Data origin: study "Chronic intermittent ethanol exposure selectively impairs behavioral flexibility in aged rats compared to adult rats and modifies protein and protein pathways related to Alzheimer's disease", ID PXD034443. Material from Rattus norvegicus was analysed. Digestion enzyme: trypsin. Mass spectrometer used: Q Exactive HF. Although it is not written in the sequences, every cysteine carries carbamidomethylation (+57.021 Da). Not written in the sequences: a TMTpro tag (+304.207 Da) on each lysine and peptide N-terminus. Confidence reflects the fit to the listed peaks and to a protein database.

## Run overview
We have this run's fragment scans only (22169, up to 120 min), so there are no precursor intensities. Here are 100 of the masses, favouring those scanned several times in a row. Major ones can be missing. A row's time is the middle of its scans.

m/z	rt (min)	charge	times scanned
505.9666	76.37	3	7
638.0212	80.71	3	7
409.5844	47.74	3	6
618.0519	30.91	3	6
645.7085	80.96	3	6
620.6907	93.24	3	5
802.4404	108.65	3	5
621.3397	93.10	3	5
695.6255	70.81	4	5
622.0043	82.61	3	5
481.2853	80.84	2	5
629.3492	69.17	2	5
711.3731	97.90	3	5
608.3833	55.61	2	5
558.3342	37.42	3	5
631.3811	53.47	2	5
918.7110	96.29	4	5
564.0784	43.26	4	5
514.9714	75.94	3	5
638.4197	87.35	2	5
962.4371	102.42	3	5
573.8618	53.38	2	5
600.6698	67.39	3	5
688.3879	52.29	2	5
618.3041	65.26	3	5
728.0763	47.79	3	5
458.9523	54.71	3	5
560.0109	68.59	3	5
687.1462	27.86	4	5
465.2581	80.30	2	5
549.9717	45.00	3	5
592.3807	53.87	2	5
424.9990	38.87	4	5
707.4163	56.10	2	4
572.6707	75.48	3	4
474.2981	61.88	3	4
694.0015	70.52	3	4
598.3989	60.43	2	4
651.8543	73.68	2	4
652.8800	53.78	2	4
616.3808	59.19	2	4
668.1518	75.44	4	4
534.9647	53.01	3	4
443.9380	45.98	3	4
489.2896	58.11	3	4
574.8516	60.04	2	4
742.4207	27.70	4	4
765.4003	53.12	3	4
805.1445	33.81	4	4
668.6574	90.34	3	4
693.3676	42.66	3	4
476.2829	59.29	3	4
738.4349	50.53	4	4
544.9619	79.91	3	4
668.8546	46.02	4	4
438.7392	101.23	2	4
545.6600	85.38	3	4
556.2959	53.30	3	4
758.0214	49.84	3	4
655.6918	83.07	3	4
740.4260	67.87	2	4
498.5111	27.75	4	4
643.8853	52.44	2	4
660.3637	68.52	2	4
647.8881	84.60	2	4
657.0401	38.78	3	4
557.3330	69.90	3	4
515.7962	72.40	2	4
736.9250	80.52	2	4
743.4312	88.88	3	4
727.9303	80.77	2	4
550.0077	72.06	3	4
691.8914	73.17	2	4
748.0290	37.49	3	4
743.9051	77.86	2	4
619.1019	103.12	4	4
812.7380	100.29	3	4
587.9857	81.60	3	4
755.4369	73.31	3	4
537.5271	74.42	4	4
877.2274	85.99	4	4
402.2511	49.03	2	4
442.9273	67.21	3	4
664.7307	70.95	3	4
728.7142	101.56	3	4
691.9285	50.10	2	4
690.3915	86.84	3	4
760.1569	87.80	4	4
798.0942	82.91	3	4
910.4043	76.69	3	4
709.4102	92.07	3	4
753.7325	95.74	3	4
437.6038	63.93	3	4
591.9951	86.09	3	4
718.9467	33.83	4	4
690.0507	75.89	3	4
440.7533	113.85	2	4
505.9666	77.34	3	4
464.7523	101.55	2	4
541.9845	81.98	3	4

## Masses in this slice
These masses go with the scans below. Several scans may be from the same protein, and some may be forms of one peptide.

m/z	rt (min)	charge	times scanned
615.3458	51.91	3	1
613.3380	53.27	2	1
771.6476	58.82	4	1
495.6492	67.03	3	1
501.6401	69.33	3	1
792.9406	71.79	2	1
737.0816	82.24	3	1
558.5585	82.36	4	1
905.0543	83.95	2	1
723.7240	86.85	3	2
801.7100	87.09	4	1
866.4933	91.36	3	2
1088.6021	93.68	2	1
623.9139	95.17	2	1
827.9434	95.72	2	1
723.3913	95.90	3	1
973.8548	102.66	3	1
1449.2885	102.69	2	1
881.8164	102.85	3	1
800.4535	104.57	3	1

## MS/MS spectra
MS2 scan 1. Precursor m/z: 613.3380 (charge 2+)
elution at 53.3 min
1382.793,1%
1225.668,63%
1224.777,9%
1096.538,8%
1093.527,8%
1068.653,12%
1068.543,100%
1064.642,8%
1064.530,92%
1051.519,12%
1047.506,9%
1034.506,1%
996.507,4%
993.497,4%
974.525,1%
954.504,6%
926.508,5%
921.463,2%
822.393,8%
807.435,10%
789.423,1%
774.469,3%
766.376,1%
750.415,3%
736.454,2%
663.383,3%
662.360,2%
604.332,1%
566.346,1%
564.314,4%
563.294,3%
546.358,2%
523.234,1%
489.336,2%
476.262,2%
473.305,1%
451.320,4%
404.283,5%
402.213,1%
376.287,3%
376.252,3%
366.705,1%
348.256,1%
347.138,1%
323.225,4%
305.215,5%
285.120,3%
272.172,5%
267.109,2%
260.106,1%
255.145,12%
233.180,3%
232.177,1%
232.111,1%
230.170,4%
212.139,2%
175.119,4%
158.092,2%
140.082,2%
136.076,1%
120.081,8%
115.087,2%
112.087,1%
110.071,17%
Best candidate: VCVSGFPR - almost certain
Source protein: Hyccin PI4KA lipid kinase complex subunit 2 (Hycc2, A0ABK0LQQ4)
Interpreted peaks: 175.119 is y(1)+, 272.172 is y(2)+, 476.262 is y(4)+, 563.294 is y(5)+, 662.360 is y(6)+, 822.393 is y(7)+, 404.283 is b(1)+, 564.314 is b(2)+, 663.383 is b(3)+, 750.415 is b(4)+, 807.435 is b(5)+, 954.504 is b(6)+, 158.092 is y(1)-NH3+, 255.145 is y(2)-NH3+, 402.213 is y(3)-NH3+, 789.423 is b(5)-H2O+, 376.287 is a(1)+, 926.508 is a(6)+, 604.332 is p-H2O++, 1225.668 is p+, 112.087 is imm. R-NH3, 120.081 is imm. F, 305.215 is tag ion

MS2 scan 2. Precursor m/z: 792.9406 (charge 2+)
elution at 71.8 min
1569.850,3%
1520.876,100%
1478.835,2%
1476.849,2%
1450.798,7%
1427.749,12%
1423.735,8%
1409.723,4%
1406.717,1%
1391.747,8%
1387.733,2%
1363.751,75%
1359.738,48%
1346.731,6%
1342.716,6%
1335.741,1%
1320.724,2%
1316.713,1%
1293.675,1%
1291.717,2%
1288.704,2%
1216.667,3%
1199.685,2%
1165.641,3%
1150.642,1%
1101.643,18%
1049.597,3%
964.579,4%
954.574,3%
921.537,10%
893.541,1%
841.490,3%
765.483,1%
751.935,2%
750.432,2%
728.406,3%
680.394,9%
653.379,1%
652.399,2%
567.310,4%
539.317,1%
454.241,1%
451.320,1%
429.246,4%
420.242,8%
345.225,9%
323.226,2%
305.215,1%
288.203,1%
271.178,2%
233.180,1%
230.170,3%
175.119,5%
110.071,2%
Best candidate: DFLLQQTM(ox)LR - highly likely
Source protein: Lactoylglutathione lyase (Glo1, Q6P7Q4)
Interpreted peaks: 175.119 is y(1)+, 288.203 is y(2)+, 1165.641 is y(9)+, 420.242 is b(1)+, 567.310 is b(2)+, 680.394 is b(3)+, 921.537 is b(5)+, 1049.597 is b(6)+, 1150.642 is b(7)+, 271.178 is y(2)-NH3+, 728.406 is y(6)-CH4SO+, 841.490 is y(7)-CH4SO+, 954.574 is y(8)-CH4SO+, 1101.643 is y(9)-CH4SO+, 539.317 is a(2)+, 652.399 is a(3)+, 893.541 is a(5)+, 305.215 is tag ion

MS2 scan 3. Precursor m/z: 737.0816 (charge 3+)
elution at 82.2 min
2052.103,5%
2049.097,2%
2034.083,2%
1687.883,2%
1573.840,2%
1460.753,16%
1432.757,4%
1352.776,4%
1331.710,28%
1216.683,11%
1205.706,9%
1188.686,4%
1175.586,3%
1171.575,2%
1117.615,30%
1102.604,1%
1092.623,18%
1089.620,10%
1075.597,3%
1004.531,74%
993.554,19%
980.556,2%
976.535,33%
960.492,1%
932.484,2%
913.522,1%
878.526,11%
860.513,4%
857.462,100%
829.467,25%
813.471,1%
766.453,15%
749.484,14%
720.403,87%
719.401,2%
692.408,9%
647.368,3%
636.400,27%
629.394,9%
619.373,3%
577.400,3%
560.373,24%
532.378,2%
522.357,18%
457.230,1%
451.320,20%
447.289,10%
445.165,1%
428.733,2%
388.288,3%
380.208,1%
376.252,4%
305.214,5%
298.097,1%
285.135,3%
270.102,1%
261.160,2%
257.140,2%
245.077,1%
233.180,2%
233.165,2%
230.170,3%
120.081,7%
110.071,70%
Best candidate: AALCHFIVDELNAK - almost certain
Source protein: Beta-soluble NSF attachment protein (Napb, P85969)
Interpreted peaks: 451.320 is y(1)+, 522.357 is y(2)+, 636.400 is y(3)+, 749.484 is y(4)+, 878.526 is y(5)+, 993.554 is y(6)+, 1092.623 is y(7)+, 1205.706 is y(8)+, 1352.776 is y(9)+, 376.252 is b(1)+, 447.289 is b(2)+, 560.373 is b(3)+, 720.403 is b(4)+, 857.462 is b(5)+, 1004.531 is b(6)+, 1117.615 is b(7)+, 1216.683 is b(8)+, 1331.710 is b(9)+, 1460.753 is b(10)+, 1573.840 is b(11)+, 1687.883 is b(12)+, 619.373 is y(3)-NH3+, 860.513 is y(5)-H2O+, 976.535 is y(6)-NH3+, 1075.597 is y(7)-NH3+, 1188.686 is y(8)-NH3+, 532.378 is a(3)+, 692.408 is a(4)+, 829.467 is a(5)+, 1089.620 is a(7)+, 1432.757 is a(10)+, 233.165 is int FI-CO, 245.077 is int DE, 257.140 is int HF-CO, 261.160 is int FI, 270.102 is int CH-CO, 285.135 is int HF, 298.097 is int CH, 445.165 is int CHF, 457.230 is int IVDE, 110.071 is imm. H, 120.081 is imm. F, 305.214 is tag ion

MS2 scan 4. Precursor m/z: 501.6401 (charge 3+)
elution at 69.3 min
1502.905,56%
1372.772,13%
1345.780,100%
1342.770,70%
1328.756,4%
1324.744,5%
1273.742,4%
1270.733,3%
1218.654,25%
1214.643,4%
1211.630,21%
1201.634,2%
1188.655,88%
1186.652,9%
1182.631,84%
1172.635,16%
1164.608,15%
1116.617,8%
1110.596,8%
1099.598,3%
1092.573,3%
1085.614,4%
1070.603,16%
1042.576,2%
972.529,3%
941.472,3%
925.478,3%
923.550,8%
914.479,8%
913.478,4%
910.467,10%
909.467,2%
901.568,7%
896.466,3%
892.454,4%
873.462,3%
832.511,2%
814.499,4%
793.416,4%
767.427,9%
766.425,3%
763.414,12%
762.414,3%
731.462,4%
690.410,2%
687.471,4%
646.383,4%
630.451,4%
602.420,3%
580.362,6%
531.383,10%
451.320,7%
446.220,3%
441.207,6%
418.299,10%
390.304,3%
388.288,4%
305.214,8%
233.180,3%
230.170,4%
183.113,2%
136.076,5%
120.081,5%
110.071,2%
Best candidate: LLVGVDEK plus a sodium ion in place of a proton (+21.982 Da), site not determined - about even
Source protein: ATP-citrate synthase (Acly, P16638), if the peptide is right
Interpreted peaks: 451.320 is y(1)+, 580.362 is y(2)+, 873.462 is y(5)+, 972.529 is y(6)+, 1085.614 is y(7)+, 418.299 is b(1)+, 531.383 is b(2)+, 630.451 is b(3)+, 687.471 is b(4)+, 923.550 is b(6)+, 390.304 is a(1)+, 1502.905 is p+, 305.214 is tag ion

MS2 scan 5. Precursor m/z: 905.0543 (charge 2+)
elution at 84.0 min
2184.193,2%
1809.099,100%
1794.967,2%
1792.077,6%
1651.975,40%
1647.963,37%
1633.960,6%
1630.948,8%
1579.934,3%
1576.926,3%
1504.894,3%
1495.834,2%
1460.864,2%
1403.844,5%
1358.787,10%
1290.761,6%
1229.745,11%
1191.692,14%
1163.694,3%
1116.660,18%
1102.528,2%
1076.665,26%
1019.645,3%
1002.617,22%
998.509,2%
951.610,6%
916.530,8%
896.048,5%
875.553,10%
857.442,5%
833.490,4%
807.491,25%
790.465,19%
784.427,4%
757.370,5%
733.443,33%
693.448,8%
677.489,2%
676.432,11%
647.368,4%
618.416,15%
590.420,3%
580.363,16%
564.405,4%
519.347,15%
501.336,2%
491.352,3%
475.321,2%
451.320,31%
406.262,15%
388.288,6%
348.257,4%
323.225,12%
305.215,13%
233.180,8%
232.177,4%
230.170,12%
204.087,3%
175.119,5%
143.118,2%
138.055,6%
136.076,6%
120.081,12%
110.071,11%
Best candidate: TLVDGLVNIEK - almost certain
Source protein: Rap guanine nucleotide exchange factor like 1 (Rapgefl1, A0A8J8XFA0)
Interpreted peaks: 451.320 is y(1)+, 580.363 is y(2)+, 693.448 is y(3)+, 807.491 is y(4)+, 1019.645 is y(6)+, 1076.665 is y(7)+, 1191.692 is y(8)+, 1290.761 is y(9)+, 1403.844 is y(10)+, 406.262 is b(1)+, 519.347 is b(2)+, 618.416 is b(3)+, 733.443 is b(4)+, 790.465 is b(5)+, 1002.617 is b(7)+, 1116.660 is b(8)+, 1229.745 is b(9)+, 1358.787 is b(10)+, 501.336 is b(2)-H2O+, 491.352 is a(2)+, 590.420 is a(3)+, 896.048 is p-H2O++, 1809.099 is p+, 305.215 is tag ion

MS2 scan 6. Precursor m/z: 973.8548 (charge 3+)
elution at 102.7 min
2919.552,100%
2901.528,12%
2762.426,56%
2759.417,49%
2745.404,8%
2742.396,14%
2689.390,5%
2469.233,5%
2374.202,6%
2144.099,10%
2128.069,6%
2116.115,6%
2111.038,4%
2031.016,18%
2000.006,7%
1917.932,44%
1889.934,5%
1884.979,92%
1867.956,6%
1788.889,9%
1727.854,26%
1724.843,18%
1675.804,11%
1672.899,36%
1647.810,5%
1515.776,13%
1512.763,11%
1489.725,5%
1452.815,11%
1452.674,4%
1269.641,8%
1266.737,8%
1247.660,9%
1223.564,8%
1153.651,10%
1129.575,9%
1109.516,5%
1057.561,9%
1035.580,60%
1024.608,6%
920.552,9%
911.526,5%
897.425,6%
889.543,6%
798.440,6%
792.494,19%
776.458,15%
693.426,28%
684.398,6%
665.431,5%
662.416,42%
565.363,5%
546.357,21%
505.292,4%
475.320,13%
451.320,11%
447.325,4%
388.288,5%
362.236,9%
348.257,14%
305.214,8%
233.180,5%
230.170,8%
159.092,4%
Best candidate: GLAFVQDPDGYWIEILNPNK and a sodium ion in place of a proton (+21.982 Da), position not fixed by the fragments - highly likely
Source protein: Lactoylglutathione lyase (Glo1, Q6P7Q4)
Interpreted peaks: 451.320 is y(1)+, 565.363 is y(2)+, 662.416 is y(3)+, 776.458 is y(4)+, 889.543 is y(5)+, 1153.651 is y(7)+, 1266.737 is y(8)+, 1452.815 is y(9)+, 1672.899 is y(11)+, 1884.979 is y(13)+, 2000.006 is y(14)+, 2128.069 is y(15)+, 2374.202 is y(17)+, 362.236 is b(1)+, 475.320 is b(2)+, 546.357 is b(3)+, 693.426 is b(4)+, 792.494 is b(5)+, 920.552 is b(6)+, 1035.580 is b(7)+, 1247.660 is b(9)+, 1917.932 is b(14)+, 2031.016 is b(15)+, 2144.099 is b(16)+, 2469.233 is b(19)+, 1867.956 is y(13)-NH3+, 2111.038 is y(15)-NH3+, 447.325 is a(2)+, 665.431 is a(4)+, 1889.934 is a(14)+, 2116.115 is a(16)+, 2919.552 is p+, 159.092 is imm. W, 305.214 is tag ion

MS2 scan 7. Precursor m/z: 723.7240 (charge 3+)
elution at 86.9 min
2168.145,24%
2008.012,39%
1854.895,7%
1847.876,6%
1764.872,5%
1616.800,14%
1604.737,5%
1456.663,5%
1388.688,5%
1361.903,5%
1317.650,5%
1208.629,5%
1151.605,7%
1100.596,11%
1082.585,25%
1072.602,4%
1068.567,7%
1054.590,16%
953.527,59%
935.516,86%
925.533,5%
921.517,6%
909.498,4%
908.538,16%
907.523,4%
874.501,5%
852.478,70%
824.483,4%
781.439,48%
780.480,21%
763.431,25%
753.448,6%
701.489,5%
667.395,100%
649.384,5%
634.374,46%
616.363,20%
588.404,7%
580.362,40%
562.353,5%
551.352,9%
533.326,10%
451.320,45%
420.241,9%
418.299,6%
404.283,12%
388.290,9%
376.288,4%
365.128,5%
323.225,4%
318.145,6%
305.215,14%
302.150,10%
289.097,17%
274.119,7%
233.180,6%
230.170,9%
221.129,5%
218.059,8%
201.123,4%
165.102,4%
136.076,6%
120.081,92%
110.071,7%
Best candidate: DLTFATFCGAISEK with an M+1 precursor - almost certain
Source protein: Kinase non-catalytic C-lobe domain-containing protein 1 (Kndc1, D4A8Q2)
Interpreted peaks: 451.320 is y(1)+, 580.362 is y(2)+, 667.395 is y(3)+, 780.480 is y(4)+, 908.538 is y(6)+, 1068.567 is y(7)+, 420.241 is b(1)+, 533.326 is b(2)+, 634.374 is b(3)+, 781.439 is b(4)+, 852.478 is b(5)+, 953.527 is b(6)+, 1100.596 is b(7)+, 1317.650 is b(9)+, 1388.688 is b(10)+, 562.353 is y(2)-H2O+, 649.384 is y(3)-H2O+, 616.363 is b(3)-H2O+, 763.431 is b(4)-H2O+, 935.516 is b(6)-H2O+, 1082.585 is b(7)-H2O+, 753.448 is a(4)+, 824.483 is a(5)+, 925.533 is a(6)+, 1072.602 is a(7)+, 2168.145 is p+, 201.123 is int IS, 218.059 is int CG, 289.097 is int CGA, 365.128 is int FCG, 120.081 is imm. F, 305.215 is tag ion

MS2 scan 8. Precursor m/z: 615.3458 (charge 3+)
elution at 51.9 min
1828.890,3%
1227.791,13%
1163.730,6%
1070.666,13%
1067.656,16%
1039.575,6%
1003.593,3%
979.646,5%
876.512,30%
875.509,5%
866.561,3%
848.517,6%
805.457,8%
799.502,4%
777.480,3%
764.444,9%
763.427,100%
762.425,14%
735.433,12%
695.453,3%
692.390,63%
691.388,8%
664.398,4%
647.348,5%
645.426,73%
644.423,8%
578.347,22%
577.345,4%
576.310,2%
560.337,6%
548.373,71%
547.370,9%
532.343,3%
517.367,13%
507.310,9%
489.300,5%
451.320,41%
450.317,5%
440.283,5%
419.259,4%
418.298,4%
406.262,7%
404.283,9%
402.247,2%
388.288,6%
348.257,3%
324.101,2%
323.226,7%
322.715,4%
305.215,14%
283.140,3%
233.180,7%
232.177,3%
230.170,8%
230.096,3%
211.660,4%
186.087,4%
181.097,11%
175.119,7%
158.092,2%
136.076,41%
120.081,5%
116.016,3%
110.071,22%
Best candidate: TTANAIYCPPK - almost certain
Source protein: 26S proteasome non-ATPase regulatory subunit 11 (Psmd11, F1LMZ8)
Interpreted peaks: 451.320 is y(1)+, 548.373 is y(2)+, 645.426 is y(3)+, 805.457 is y(4)+, 406.262 is b(1)+, 507.310 is b(2)+, 578.347 is b(3)+, 692.390 is b(4)+, 763.427 is b(5)+, 876.512 is b(6)+, 1039.575 is b(7)+, 489.300 is b(2)-H2O+, 560.337 is b(3)-H2O+, 664.398 is a(4)+, 735.433 is a(5)+, 848.517 is a(6)+, 158.092 is int AN-CO, 186.087 is int AN, 324.101 is int YC, 136.076 is imm. Y, 305.215 is tag ion

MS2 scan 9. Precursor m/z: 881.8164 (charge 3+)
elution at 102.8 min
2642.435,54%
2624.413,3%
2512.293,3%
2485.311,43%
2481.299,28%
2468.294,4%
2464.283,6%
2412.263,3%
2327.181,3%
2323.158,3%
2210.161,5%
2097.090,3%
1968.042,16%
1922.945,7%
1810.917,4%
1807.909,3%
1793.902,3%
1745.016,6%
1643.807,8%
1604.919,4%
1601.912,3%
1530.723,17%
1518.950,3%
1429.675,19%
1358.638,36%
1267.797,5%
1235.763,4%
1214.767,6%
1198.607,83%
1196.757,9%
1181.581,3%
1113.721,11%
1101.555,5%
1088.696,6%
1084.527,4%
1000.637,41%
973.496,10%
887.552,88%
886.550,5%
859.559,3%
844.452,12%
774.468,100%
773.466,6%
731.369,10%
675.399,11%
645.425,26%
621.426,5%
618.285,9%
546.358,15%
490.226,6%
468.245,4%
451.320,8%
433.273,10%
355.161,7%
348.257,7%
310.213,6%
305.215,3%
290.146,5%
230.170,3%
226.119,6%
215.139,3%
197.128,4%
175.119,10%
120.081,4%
Best candidate: QLVEIILTACPQELIQAEDR - almost certain
Source protein: Nucleoporin 205 (Nup205, A0A8I5ZJ67)
Interpreted peaks: 175.119 is y(1)+, 290.146 is y(2)+, 490.226 is y(4)+, 618.285 is y(5)+, 731.369 is y(6)+, 844.452 is y(7)+, 973.496 is y(8)+, 1101.555 is y(9)+, 1198.607 is y(10)+, 1358.638 is y(11)+, 1429.675 is y(12)+, 1530.723 is y(13)+, 1643.807 is y(14)+, 433.273 is b(1)+, 546.358 is b(2)+, 645.425 is b(3)+, 774.468 is b(4)+, 887.552 is b(5)+, 1000.637 is b(6)+, 1113.721 is b(7)+, 1214.767 is b(8)+, 1084.527 is y(9)-NH3+, 1181.581 is y(10)-NH3+, 1196.757 is b(8)-H2O+, 1267.797 is b(9)-H2O+, 859.559 is a(5)+, 197.128 is int LT-H2O, 215.139 is int LT, 226.119 is int PQ, 355.161 is int PQE, 468.245 is int PQEL, 305.215 is tag ion

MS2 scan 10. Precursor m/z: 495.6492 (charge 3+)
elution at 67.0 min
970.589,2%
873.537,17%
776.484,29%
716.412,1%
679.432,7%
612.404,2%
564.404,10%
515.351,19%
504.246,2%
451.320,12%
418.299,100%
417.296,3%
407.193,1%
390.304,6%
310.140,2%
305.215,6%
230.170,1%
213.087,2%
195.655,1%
Best candidate: LPPPPDIK - almost certain
Source protein: RNA-binding protein FXR1 (Fxr1, Q5XI81)
Interpreted peaks: 451.320 is y(1)+, 564.404 is y(2)+, 679.432 is y(3)+, 776.484 is y(4)+, 873.537 is y(5)+, 970.589 is y(6)+, 418.299 is b(1)+, 515.351 is b(2)+, 612.404 is b(3)+, 390.304 is a(1)+, 213.087 is int PD, 310.140 is int PPD, 407.193 is int PPPD, 504.246 is int PPPPD, 305.215 is tag ion

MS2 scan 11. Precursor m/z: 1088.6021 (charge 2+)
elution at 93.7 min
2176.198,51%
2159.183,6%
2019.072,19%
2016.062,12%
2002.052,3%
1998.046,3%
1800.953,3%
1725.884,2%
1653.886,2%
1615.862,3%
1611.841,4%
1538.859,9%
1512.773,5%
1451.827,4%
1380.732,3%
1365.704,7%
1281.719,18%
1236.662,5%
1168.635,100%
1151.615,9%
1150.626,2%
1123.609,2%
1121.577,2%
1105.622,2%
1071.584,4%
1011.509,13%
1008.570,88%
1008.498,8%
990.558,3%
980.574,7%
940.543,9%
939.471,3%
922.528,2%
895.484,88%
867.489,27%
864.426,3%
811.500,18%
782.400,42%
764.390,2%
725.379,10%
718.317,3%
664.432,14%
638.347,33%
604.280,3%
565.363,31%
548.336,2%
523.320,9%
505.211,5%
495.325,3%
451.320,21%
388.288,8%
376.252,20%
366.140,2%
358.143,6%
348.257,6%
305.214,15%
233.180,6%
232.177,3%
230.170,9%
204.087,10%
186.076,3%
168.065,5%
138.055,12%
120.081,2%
Best candidate: AFDSGIIPMEFVNK - almost certain
Source protein: ATP-citrate synthase (Acly, P16638)
Interpreted peaks: 451.320 is y(1)+, 565.363 is y(2)+, 664.432 is y(3)+, 811.500 is y(4)+, 940.543 is y(5)+, 1071.584 is y(6)+, 1168.635 is y(7)+, 1281.719 is y(8)+, 1451.827 is y(10)+, 1538.859 is y(11)+, 1653.886 is y(12)+, 1800.953 is y(13)+, 376.252 is b(1)+, 523.320 is b(2)+, 638.347 is b(3)+, 725.379 is b(4)+, 782.400 is b(5)+, 895.484 is b(6)+, 1008.570 is b(7)+, 1105.622 is b(8)+, 1236.662 is b(9)+, 1365.704 is b(10)+, 1512.773 is b(11)+, 1611.841 is b(12)+, 1725.884 is b(13)+, 548.336 is y(2)-NH3+, 922.528 is y(5)-H2O+, 1150.626 is y(7)-H2O+, 1151.615 is y(7)-NH3+, 764.390 is b(5)-H2O+, 990.558 is b(7)-H2O+, 348.257 is a(1)+, 495.325 is a(2)+, 867.489 is a(6)+, 980.574 is a(7)+, 2176.198 is p+, 358.143 is int PME, 505.211 is int PMEF, 604.280 is int PMEFV, 120.081 is imm. F, 305.214 is tag ion

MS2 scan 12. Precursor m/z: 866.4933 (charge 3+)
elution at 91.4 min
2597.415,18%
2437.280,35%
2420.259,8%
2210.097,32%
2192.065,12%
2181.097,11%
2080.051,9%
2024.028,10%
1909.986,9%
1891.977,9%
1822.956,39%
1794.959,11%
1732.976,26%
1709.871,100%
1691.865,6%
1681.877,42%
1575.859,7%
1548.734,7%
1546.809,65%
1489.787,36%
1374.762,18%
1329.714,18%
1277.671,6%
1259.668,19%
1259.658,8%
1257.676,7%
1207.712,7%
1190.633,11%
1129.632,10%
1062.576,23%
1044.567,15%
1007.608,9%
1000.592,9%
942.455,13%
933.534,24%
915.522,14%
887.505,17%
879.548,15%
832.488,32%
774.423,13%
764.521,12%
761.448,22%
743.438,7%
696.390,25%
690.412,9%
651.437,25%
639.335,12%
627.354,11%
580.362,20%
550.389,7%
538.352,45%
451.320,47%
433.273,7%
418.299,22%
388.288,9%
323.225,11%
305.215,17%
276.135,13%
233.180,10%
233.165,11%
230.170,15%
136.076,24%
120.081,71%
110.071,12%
Best candidate: QLGSAATEQSLSLQDLLSK - almost certain
Source protein: Kinase non-catalytic C-lobe domain-containing protein 1 (Kndc1, D4A8Q2)
Interpreted peaks: 451.320 is y(1)+, 538.352 is y(2)+, 651.437 is y(3)+, 764.521 is y(4)+, 879.548 is y(5)+, 1007.608 is y(6)+, 1207.712 is y(8)+, 433.273 is b(1)+, 690.412 is b(4)+, 761.448 is b(5)+, 832.488 is b(6)+, 933.534 is b(7)+, 1062.576 is b(8)+, 1190.633 is b(9)+, 1277.671 is b(10)+, 743.438 is b(5)-H2O+, 915.522 is b(7)-H2O+, 1044.567 is b(8)-H2O+, 1259.658 is b(10)-H2O+, 305.215 is tag ion

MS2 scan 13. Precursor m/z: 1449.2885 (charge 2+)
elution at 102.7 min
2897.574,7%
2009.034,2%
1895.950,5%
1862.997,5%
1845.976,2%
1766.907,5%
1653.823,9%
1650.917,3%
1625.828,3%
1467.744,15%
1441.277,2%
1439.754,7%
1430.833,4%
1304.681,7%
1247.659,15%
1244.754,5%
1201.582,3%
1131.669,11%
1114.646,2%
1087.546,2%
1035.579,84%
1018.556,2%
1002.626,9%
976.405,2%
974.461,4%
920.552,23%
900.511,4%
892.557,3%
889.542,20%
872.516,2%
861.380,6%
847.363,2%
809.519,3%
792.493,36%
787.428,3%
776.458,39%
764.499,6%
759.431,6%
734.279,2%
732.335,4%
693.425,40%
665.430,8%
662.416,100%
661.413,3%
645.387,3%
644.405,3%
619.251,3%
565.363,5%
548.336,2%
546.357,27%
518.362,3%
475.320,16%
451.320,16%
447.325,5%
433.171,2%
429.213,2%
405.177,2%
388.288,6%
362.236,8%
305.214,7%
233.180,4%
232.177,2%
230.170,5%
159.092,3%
Compared with scan 6, this peptide measures about 21.98 Da lighter. Shared peaks include scan 6's b(6)+, b(7)+, b(9)+, y(1)+, y(2)+, y(3)+, y(4)+ and y(5)+. Moved by the same mass: scan 6's b(14)+ to 1895.950, b(15)+ to 2009.034, y(7)+ to 1131.669, y(8)+ to 1244.754, y(9)+ to 1430.833.
Best candidate: GLAFVQDPDGYWIEILNPNK - almost certain
Source protein: Lactoylglutathione lyase (Glo1, Q6P7Q4)
Interpreted peaks: 451.320 is y(1)+, 565.363 is y(2)+, 662.416 is y(3)+, 776.458 is y(4)+, 889.542 is y(5)+, 1002.626 is y(6)+, 1131.669 is y(7)+, 1244.754 is y(8)+, 1430.833 is y(9)+, 1650.917 is y(11)+, 1862.997 is y(13)+, 362.236 is b(1)+, 475.320 is b(2)+, 546.357 is b(3)+, 693.425 is b(4)+, 792.493 is b(5)+, 920.552 is b(6)+, 1035.579 is b(7)+, 1247.659 is b(9)+, 1304.681 is b(10)+, 1467.744 is b(11)+, 1653.823 is b(12)+, 1766.907 is b(13)+, 1895.950 is b(14)+, 2009.034 is b(15)+, 548.336 is y(2)-NH3+, 644.405 is y(3)-H2O+, 645.387 is y(3)-NH3+, 759.431 is y(4)-NH3+, 872.516 is y(5)-NH3+, 1114.646 is y(7)-NH3+, 1845.976 is y(13)-NH3+, 1018.556 is b(7)-NH3+, 447.325 is a(2)+, 518.362 is a(3)+, 665.430 is a(4)+, 764.499 is a(5)+, 892.557 is a(6)+, 1439.754 is a(11)+, 1625.828 is a(12)+, 2897.574 is p+, 429.213 is int WIE, 433.171 is int PDGY, 619.251 is int PDGYW, 732.335 is int PDGYWI, 159.092 is imm. W, 305.214 is tag ion

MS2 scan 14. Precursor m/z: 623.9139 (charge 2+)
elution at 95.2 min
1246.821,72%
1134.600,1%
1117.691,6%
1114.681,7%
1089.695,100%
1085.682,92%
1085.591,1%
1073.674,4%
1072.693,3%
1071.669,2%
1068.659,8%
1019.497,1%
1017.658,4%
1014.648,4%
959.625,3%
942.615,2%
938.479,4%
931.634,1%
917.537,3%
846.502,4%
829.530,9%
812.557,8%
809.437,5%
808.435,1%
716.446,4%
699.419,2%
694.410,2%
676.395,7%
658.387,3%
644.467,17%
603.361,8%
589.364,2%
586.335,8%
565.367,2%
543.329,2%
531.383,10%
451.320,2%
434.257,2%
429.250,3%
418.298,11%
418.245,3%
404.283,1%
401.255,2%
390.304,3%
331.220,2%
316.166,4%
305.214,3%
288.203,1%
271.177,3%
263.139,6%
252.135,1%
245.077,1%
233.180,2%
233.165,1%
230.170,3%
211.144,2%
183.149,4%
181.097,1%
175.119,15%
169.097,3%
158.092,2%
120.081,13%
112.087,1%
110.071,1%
Best candidate: LLLPAFLR - almost certain
Source protein: Rap guanine nucleotide exchange factor like 1 (Rapgefl1, A0A8J8XFA0)
Interpreted peaks: 175.119 is y(1)+, 288.203 is y(2)+, 603.361 is y(5)+, 716.446 is y(6)+, 829.530 is y(7)+, 418.298 is b(1)+, 531.383 is b(2)+, 644.467 is b(3)+, 812.557 is b(5)+, 959.625 is b(6)+, 158.092 is y(1)-NH3+, 271.177 is y(2)-NH3+, 418.245 is y(3)-NH3+, 586.335 is y(5)-NH3+, 699.419 is y(6)-NH3+, 390.304 is a(1)+, 931.634 is a(6)+, 1246.821 is p+, 316.166 is int PAF, 429.250 is int LPAF, 112.087 is imm. R-NH3, 120.081 is imm. F, 305.214 is tag ion

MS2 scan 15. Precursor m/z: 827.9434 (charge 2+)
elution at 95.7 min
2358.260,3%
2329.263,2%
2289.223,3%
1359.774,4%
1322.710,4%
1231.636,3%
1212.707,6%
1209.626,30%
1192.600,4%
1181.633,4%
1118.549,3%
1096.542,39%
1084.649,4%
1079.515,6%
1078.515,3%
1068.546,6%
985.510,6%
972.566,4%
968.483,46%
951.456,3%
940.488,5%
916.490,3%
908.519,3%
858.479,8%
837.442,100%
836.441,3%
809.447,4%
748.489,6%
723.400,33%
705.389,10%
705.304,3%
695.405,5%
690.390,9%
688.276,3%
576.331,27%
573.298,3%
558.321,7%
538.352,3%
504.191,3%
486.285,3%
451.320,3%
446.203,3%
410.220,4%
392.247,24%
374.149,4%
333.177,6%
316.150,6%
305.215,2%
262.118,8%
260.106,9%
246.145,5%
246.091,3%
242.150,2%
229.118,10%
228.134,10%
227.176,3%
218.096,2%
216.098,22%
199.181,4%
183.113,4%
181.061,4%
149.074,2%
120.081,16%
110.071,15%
Best candidate: SPSFNMQLISQV - almost certain
Source protein: Hyccin PI4KA lipid kinase complex subunit 2 (Hycc2, A0ABK0LQQ4)
Interpreted peaks: 246.145 is y(2)+, 333.177 is y(3)+, 392.247 is b(1)+, 576.331 is b(3)+, 723.400 is b(4)+, 837.442 is b(5)+, 968.483 is b(6)+, 1096.542 is b(7)+, 1209.626 is b(8)+, 1322.710 is b(9)+, 228.134 is y(2)-H2O+, 229.118 is y(2)-NH3+, 316.150 is y(3)-NH3+, 558.321 is b(3)-H2O+, 705.389 is b(4)-H2O+, 951.456 is b(6)-NH3+, 1079.515 is b(7)-NH3+, 1192.600 is b(8)-NH3+, 695.405 is a(4)+, 809.447 is a(5)+, 940.488 is a(6)+, 1068.546 is a(7)+, 1181.633 is a(8)+, 199.181 is int LI-CO, 216.098 is int SQ, 218.096 is int NM-CO, 227.176 is int LI, 242.150 is int QL, 246.091 is int NM, 260.106 is int MQ, 262.118 is int FN, 374.149 is int NMQ, 446.203 is int PSFN, 705.304 is int PSFNMQ, 120.081 is imm. F, 305.215 is tag ion
Probable co-eluting peptide: TFHPALLQFLVCPLSK, charge 3, m/z 827.15; its peaks: 451.320 is y(1)+, 538.352 is y(2)+, 690.390 is b(3)+, 748.489 is y(4)+, 858.479 is b(5)+, 908.519 is y(5)+, 1084.649 is b(7)+, 1212.707 is b(8)+, 1359.774 is b(9)+

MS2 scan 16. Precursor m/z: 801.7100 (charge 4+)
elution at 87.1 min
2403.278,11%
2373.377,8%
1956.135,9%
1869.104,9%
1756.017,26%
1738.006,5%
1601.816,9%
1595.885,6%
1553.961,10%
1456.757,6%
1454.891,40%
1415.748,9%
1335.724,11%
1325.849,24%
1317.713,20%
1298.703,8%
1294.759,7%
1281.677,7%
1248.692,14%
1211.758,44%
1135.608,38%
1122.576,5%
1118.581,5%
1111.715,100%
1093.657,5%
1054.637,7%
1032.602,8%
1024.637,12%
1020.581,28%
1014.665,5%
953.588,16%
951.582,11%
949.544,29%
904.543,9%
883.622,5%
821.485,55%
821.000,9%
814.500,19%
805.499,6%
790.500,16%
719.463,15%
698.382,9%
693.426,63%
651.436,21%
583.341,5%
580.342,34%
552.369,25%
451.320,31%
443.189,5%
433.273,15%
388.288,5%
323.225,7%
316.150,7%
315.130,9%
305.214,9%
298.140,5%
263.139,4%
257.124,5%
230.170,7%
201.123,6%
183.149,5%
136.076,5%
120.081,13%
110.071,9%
Best candidate: QFLQQADLSIDSVELTPMKK - almost certain
Source protein: Hyccin PI4KA lipid kinase complex subunit 2 (Hycc2, A0ABK0LQQ4)
Interpreted peaks: 451.320 is y(1)+, 883.622 is y(2)+, 1014.665 is y(3)+, 1111.715 is y(4)+, 1325.849 is y(6)+, 1454.891 is y(7)+, 1553.961 is y(8)+, 821.000 is y(9)++, 1756.017 is y(10)+, 1869.104 is y(11)+, 1956.135 is y(12)+, 433.273 is b(1)+, 580.342 is b(2)+, 693.426 is b(3)+, 821.485 is b(4)+, 949.544 is b(5)+, 1020.581 is b(6)+, 1135.608 is b(7)+, 1248.692 is b(8)+, 1335.724 is b(9)+, 1738.006 is y(10)-H2O+, 1118.581 is b(7)-NH3+, 1317.713 is b(9)-H2O+, 201.123 is int LS, 257.124 is int QQ, 298.140 is int DLS-H2O, 315.130 is int QAD, 316.150 is int DLS, 443.189 is int QQAD, 120.081 is imm. F, 305.214 is tag ion

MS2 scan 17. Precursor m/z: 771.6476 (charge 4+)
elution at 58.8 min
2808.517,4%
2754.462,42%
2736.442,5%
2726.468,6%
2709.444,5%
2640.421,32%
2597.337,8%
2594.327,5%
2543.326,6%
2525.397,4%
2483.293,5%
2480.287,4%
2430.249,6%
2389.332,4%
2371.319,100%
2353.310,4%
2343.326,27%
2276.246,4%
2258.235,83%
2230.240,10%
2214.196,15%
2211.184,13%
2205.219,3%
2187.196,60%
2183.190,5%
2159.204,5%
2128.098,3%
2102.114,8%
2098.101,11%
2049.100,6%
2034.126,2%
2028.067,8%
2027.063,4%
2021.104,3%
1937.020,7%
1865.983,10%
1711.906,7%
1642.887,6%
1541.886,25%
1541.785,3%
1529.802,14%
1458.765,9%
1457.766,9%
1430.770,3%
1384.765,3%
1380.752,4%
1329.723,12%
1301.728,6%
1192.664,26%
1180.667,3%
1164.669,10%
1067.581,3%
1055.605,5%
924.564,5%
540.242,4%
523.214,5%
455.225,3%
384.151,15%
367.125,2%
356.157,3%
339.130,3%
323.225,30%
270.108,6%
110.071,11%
Best candidate: no confident match

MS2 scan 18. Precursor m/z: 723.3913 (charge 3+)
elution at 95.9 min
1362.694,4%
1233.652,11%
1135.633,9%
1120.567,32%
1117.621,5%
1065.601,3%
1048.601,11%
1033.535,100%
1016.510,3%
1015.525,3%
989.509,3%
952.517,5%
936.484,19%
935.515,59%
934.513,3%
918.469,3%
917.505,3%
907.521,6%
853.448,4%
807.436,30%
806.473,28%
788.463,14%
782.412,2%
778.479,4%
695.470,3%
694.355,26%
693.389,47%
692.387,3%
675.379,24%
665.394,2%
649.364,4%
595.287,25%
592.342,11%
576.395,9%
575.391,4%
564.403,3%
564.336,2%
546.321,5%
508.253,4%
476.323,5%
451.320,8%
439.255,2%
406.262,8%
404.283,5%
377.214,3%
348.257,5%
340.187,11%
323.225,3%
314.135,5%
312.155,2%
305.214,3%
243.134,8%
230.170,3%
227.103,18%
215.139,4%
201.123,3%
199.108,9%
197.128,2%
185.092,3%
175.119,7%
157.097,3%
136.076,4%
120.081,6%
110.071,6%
Best candidate: TWTLELSPELVSMTTR - almost certain
Source protein: Nucleoporin 205 (Nup205, A0A8I5ZJ67)
Interpreted peaks: 175.119 is y(1)+, 377.214 is y(3)+, 508.253 is y(4)+, 595.287 is y(5)+, 694.355 is y(6)+, 807.436 is y(7)+, 936.484 is y(8)+, 1033.535 is y(9)+, 1120.567 is y(10)+, 1233.652 is y(11)+, 1362.694 is y(12)+, 406.262 is b(1)+, 592.342 is b(2)+, 693.389 is b(3)+, 806.473 is b(4)+, 935.515 is b(5)+, 1048.601 is b(6)+, 1135.633 is b(7)+, 918.469 is y(8)-H2O+, 1015.525 is y(9)-H2O+, 1016.510 is y(9)-NH3+, 675.379 is b(3)-H2O+, 788.463 is b(4)-H2O+, 917.505 is b(5)-H2O+, 1117.621 is b(7)-H2O+, 665.394 is a(3)+, 778.479 is a(4)+, 907.521 is a(5)+, 157.097 is int SP-CO, 185.092 is int SP, 197.128 is int TL-H2O, 199.108 is int PE-CO, 201.123 is int LS, 215.139 is int TL, 227.103 is int PE, 243.134 is int LE, 314.135 is int SPE, 340.187 is int PEL, 439.255 is int PELV, 305.214 is tag ion

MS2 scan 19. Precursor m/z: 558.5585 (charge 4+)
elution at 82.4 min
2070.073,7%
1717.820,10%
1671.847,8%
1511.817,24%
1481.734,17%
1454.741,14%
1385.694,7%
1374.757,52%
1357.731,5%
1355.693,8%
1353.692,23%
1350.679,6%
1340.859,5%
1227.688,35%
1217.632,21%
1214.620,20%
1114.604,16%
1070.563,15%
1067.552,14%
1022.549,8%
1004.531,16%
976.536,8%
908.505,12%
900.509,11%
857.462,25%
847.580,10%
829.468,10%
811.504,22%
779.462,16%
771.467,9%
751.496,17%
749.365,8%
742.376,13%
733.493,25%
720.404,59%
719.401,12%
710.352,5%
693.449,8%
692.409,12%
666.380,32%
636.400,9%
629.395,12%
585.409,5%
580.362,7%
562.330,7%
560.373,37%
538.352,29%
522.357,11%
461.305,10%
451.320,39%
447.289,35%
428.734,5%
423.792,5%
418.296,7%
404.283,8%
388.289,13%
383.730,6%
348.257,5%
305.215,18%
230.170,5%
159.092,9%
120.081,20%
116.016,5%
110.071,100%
Relative to scan 3, this peptide measures about 21.98 Da heavier. Recurring here: that scan's b(2)+, b(3)+, b(4)+, b(5)+, b(6)+, y(1)+, y(2)+ and y(3)+. Shifted by that mass: scan 3's y(5)+ to 900.509, y(7)+ to 1114.604, y(8)+ to 1227.688, y(9)+ to 1374.757.
Best candidate: AALCHFIVDELNAK with a sodium ion in place of a proton (+21.982 Da); the site is not settled - highly likely
Source protein: Beta-soluble NSF attachment protein (Napb, P85969)
Interpreted peaks: 451.320 is y(1)+, 522.357 is y(2)+, 636.400 is y(3)+, 900.509 is y(5)+, 1114.604 is y(7)+, 1227.688 is y(8)+, 1374.757 is y(9)+, 1511.817 is y(10)+, 1671.847 is y(11)+, 447.289 is b(2)+, 560.373 is b(3)+, 720.404 is b(4)+, 857.462 is b(5)+, 1004.531 is b(6)+, 1357.731 is y(9)-NH3+, 348.257 is a(1)+, 692.409 is a(4)+, 829.468 is a(5)+, 976.536 is a(6)+, 110.071 is imm. H, 120.081 is imm. F, 305.215 is tag ion

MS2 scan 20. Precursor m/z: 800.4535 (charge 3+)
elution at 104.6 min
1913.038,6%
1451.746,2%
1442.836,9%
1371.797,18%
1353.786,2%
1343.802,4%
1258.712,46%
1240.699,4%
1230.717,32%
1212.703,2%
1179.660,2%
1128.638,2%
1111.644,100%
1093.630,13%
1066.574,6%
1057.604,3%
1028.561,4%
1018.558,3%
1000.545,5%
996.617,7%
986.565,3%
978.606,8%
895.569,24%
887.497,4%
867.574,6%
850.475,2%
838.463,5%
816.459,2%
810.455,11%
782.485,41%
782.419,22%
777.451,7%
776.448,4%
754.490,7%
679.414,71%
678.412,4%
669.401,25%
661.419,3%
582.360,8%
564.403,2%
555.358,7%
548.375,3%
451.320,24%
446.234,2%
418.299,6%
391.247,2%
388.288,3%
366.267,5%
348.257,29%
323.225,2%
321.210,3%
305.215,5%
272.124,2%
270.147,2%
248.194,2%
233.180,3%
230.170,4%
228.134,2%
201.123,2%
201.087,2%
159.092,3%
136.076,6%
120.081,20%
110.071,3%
Best candidate: IHNLITDFLAFMPMK - almost certain
Source protein: Nucleoporin 205 (Nup205, A0A8I5ZJ67)
Interpreted peaks: 451.320 is y(1)+, 582.360 is y(2)+, 679.414 is y(3)+, 810.455 is y(4)+, 1028.561 is y(6)+, 418.299 is b(1)+, 555.358 is b(2)+, 669.401 is b(3)+, 782.485 is b(4)+, 895.569 is b(5)+, 996.617 is b(6)+, 1111.644 is b(7)+, 1258.712 is b(8)+, 1371.797 is b(9)+, 1442.836 is b(10)+, 978.606 is b(6)-H2O+, 1093.630 is b(7)-H2O+, 1240.699 is b(8)-H2O+, 1353.786 is b(9)-H2O+, 754.490 is a(4)+, 867.574 is a(5)+, 1230.717 is a(8)+, 1343.802 is a(9)+, 228.134 is int NL, 110.071 is imm. H, 120.081 is imm. F, 305.215 is tag ion

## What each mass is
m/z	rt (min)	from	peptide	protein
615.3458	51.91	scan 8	TTANAIYCPPK	Psmd11
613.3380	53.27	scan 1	VCVSGFPR	Hycc2
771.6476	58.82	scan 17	no label	-
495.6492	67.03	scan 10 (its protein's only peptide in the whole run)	LPPPPDIK	Fxr1 (rests on one peptide)
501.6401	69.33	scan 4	LLVGVDEK with a sodium ion in place of a proton (+21.982 Da) (unlocalised) (only a guess)	Acly, if the peptide is right
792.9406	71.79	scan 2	DFLLQQTM(ox)LR	Glo1
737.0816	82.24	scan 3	AALCHFIVDELNAK	Napb
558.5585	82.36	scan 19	AALCHFIVDELNAK and a sodium ion in place of a proton (+21.982 Da), position not fixed by the fragments	Napb
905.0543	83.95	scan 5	TLVDGLVNIEK	Rapgefl1
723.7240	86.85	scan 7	DLTFATFCGAISEK with an M+1 precursor	Kndc1
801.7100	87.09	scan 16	QFLQQADLSIDSVELTPMKK	Hycc2
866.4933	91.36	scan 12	QLGSAATEQSLSLQDLLSK	Kndc1
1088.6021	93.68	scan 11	AFDSGIIPMEFVNK	Acly
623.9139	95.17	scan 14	LLLPAFLR	Rapgefl1
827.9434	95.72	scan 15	SPSFNMQLISQV	Hycc2
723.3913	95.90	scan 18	TWTLELSPELVSMTTR	Nup205
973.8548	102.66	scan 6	GLAFVQDPDGYWIEILNPNK plus a sodium ion in place of a proton (+21.982 Da), site not determined	Glo1
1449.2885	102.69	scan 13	GLAFVQDPDGYWIEILNPNK	Glo1
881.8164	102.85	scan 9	QLVEIILTACPQELIQAEDR	Nup205
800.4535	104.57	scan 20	IHNLITDFLAFMPMK	Nup205

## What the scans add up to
- Scans 1, 15 and 16: 3 peptides of Hyccin PI4KA lipid kinase complex subunit 2 (Hycc2, A0ABK0LQQ4). These scans cover residues 210-217, 494-513 and 605-616 of its 616 residues.
- Scans 2, 6 and 13: 2 peptides of Lactoylglutathione lyase (Glo1, Q6P7Q4). These scans cover residues 29-38 and 160-179 of its 184 residues.
- Scans 5 and 14: 2 peptides of Rap guanine nucleotide exchange factor like 1 (Rapgefl1, A0A8J8XFA0). These scans cover residues 62-69 and 593-603 of its 663 residues.
- Scans 7 and 12: 2 peptides of Kinase non-catalytic C-lobe domain-containing protein 1 (Kndc1, D4A8Q2). These scans cover residues 446-464 and 915-928 of its 1742 residues.
- Scans 9, 18 and 20: 3 peptides of Nucleoporin 205 (Nup205, A0A8I5ZJ67). These scans cover residues 198-213, 433-447 and 1329-1348 of its 2049 residues.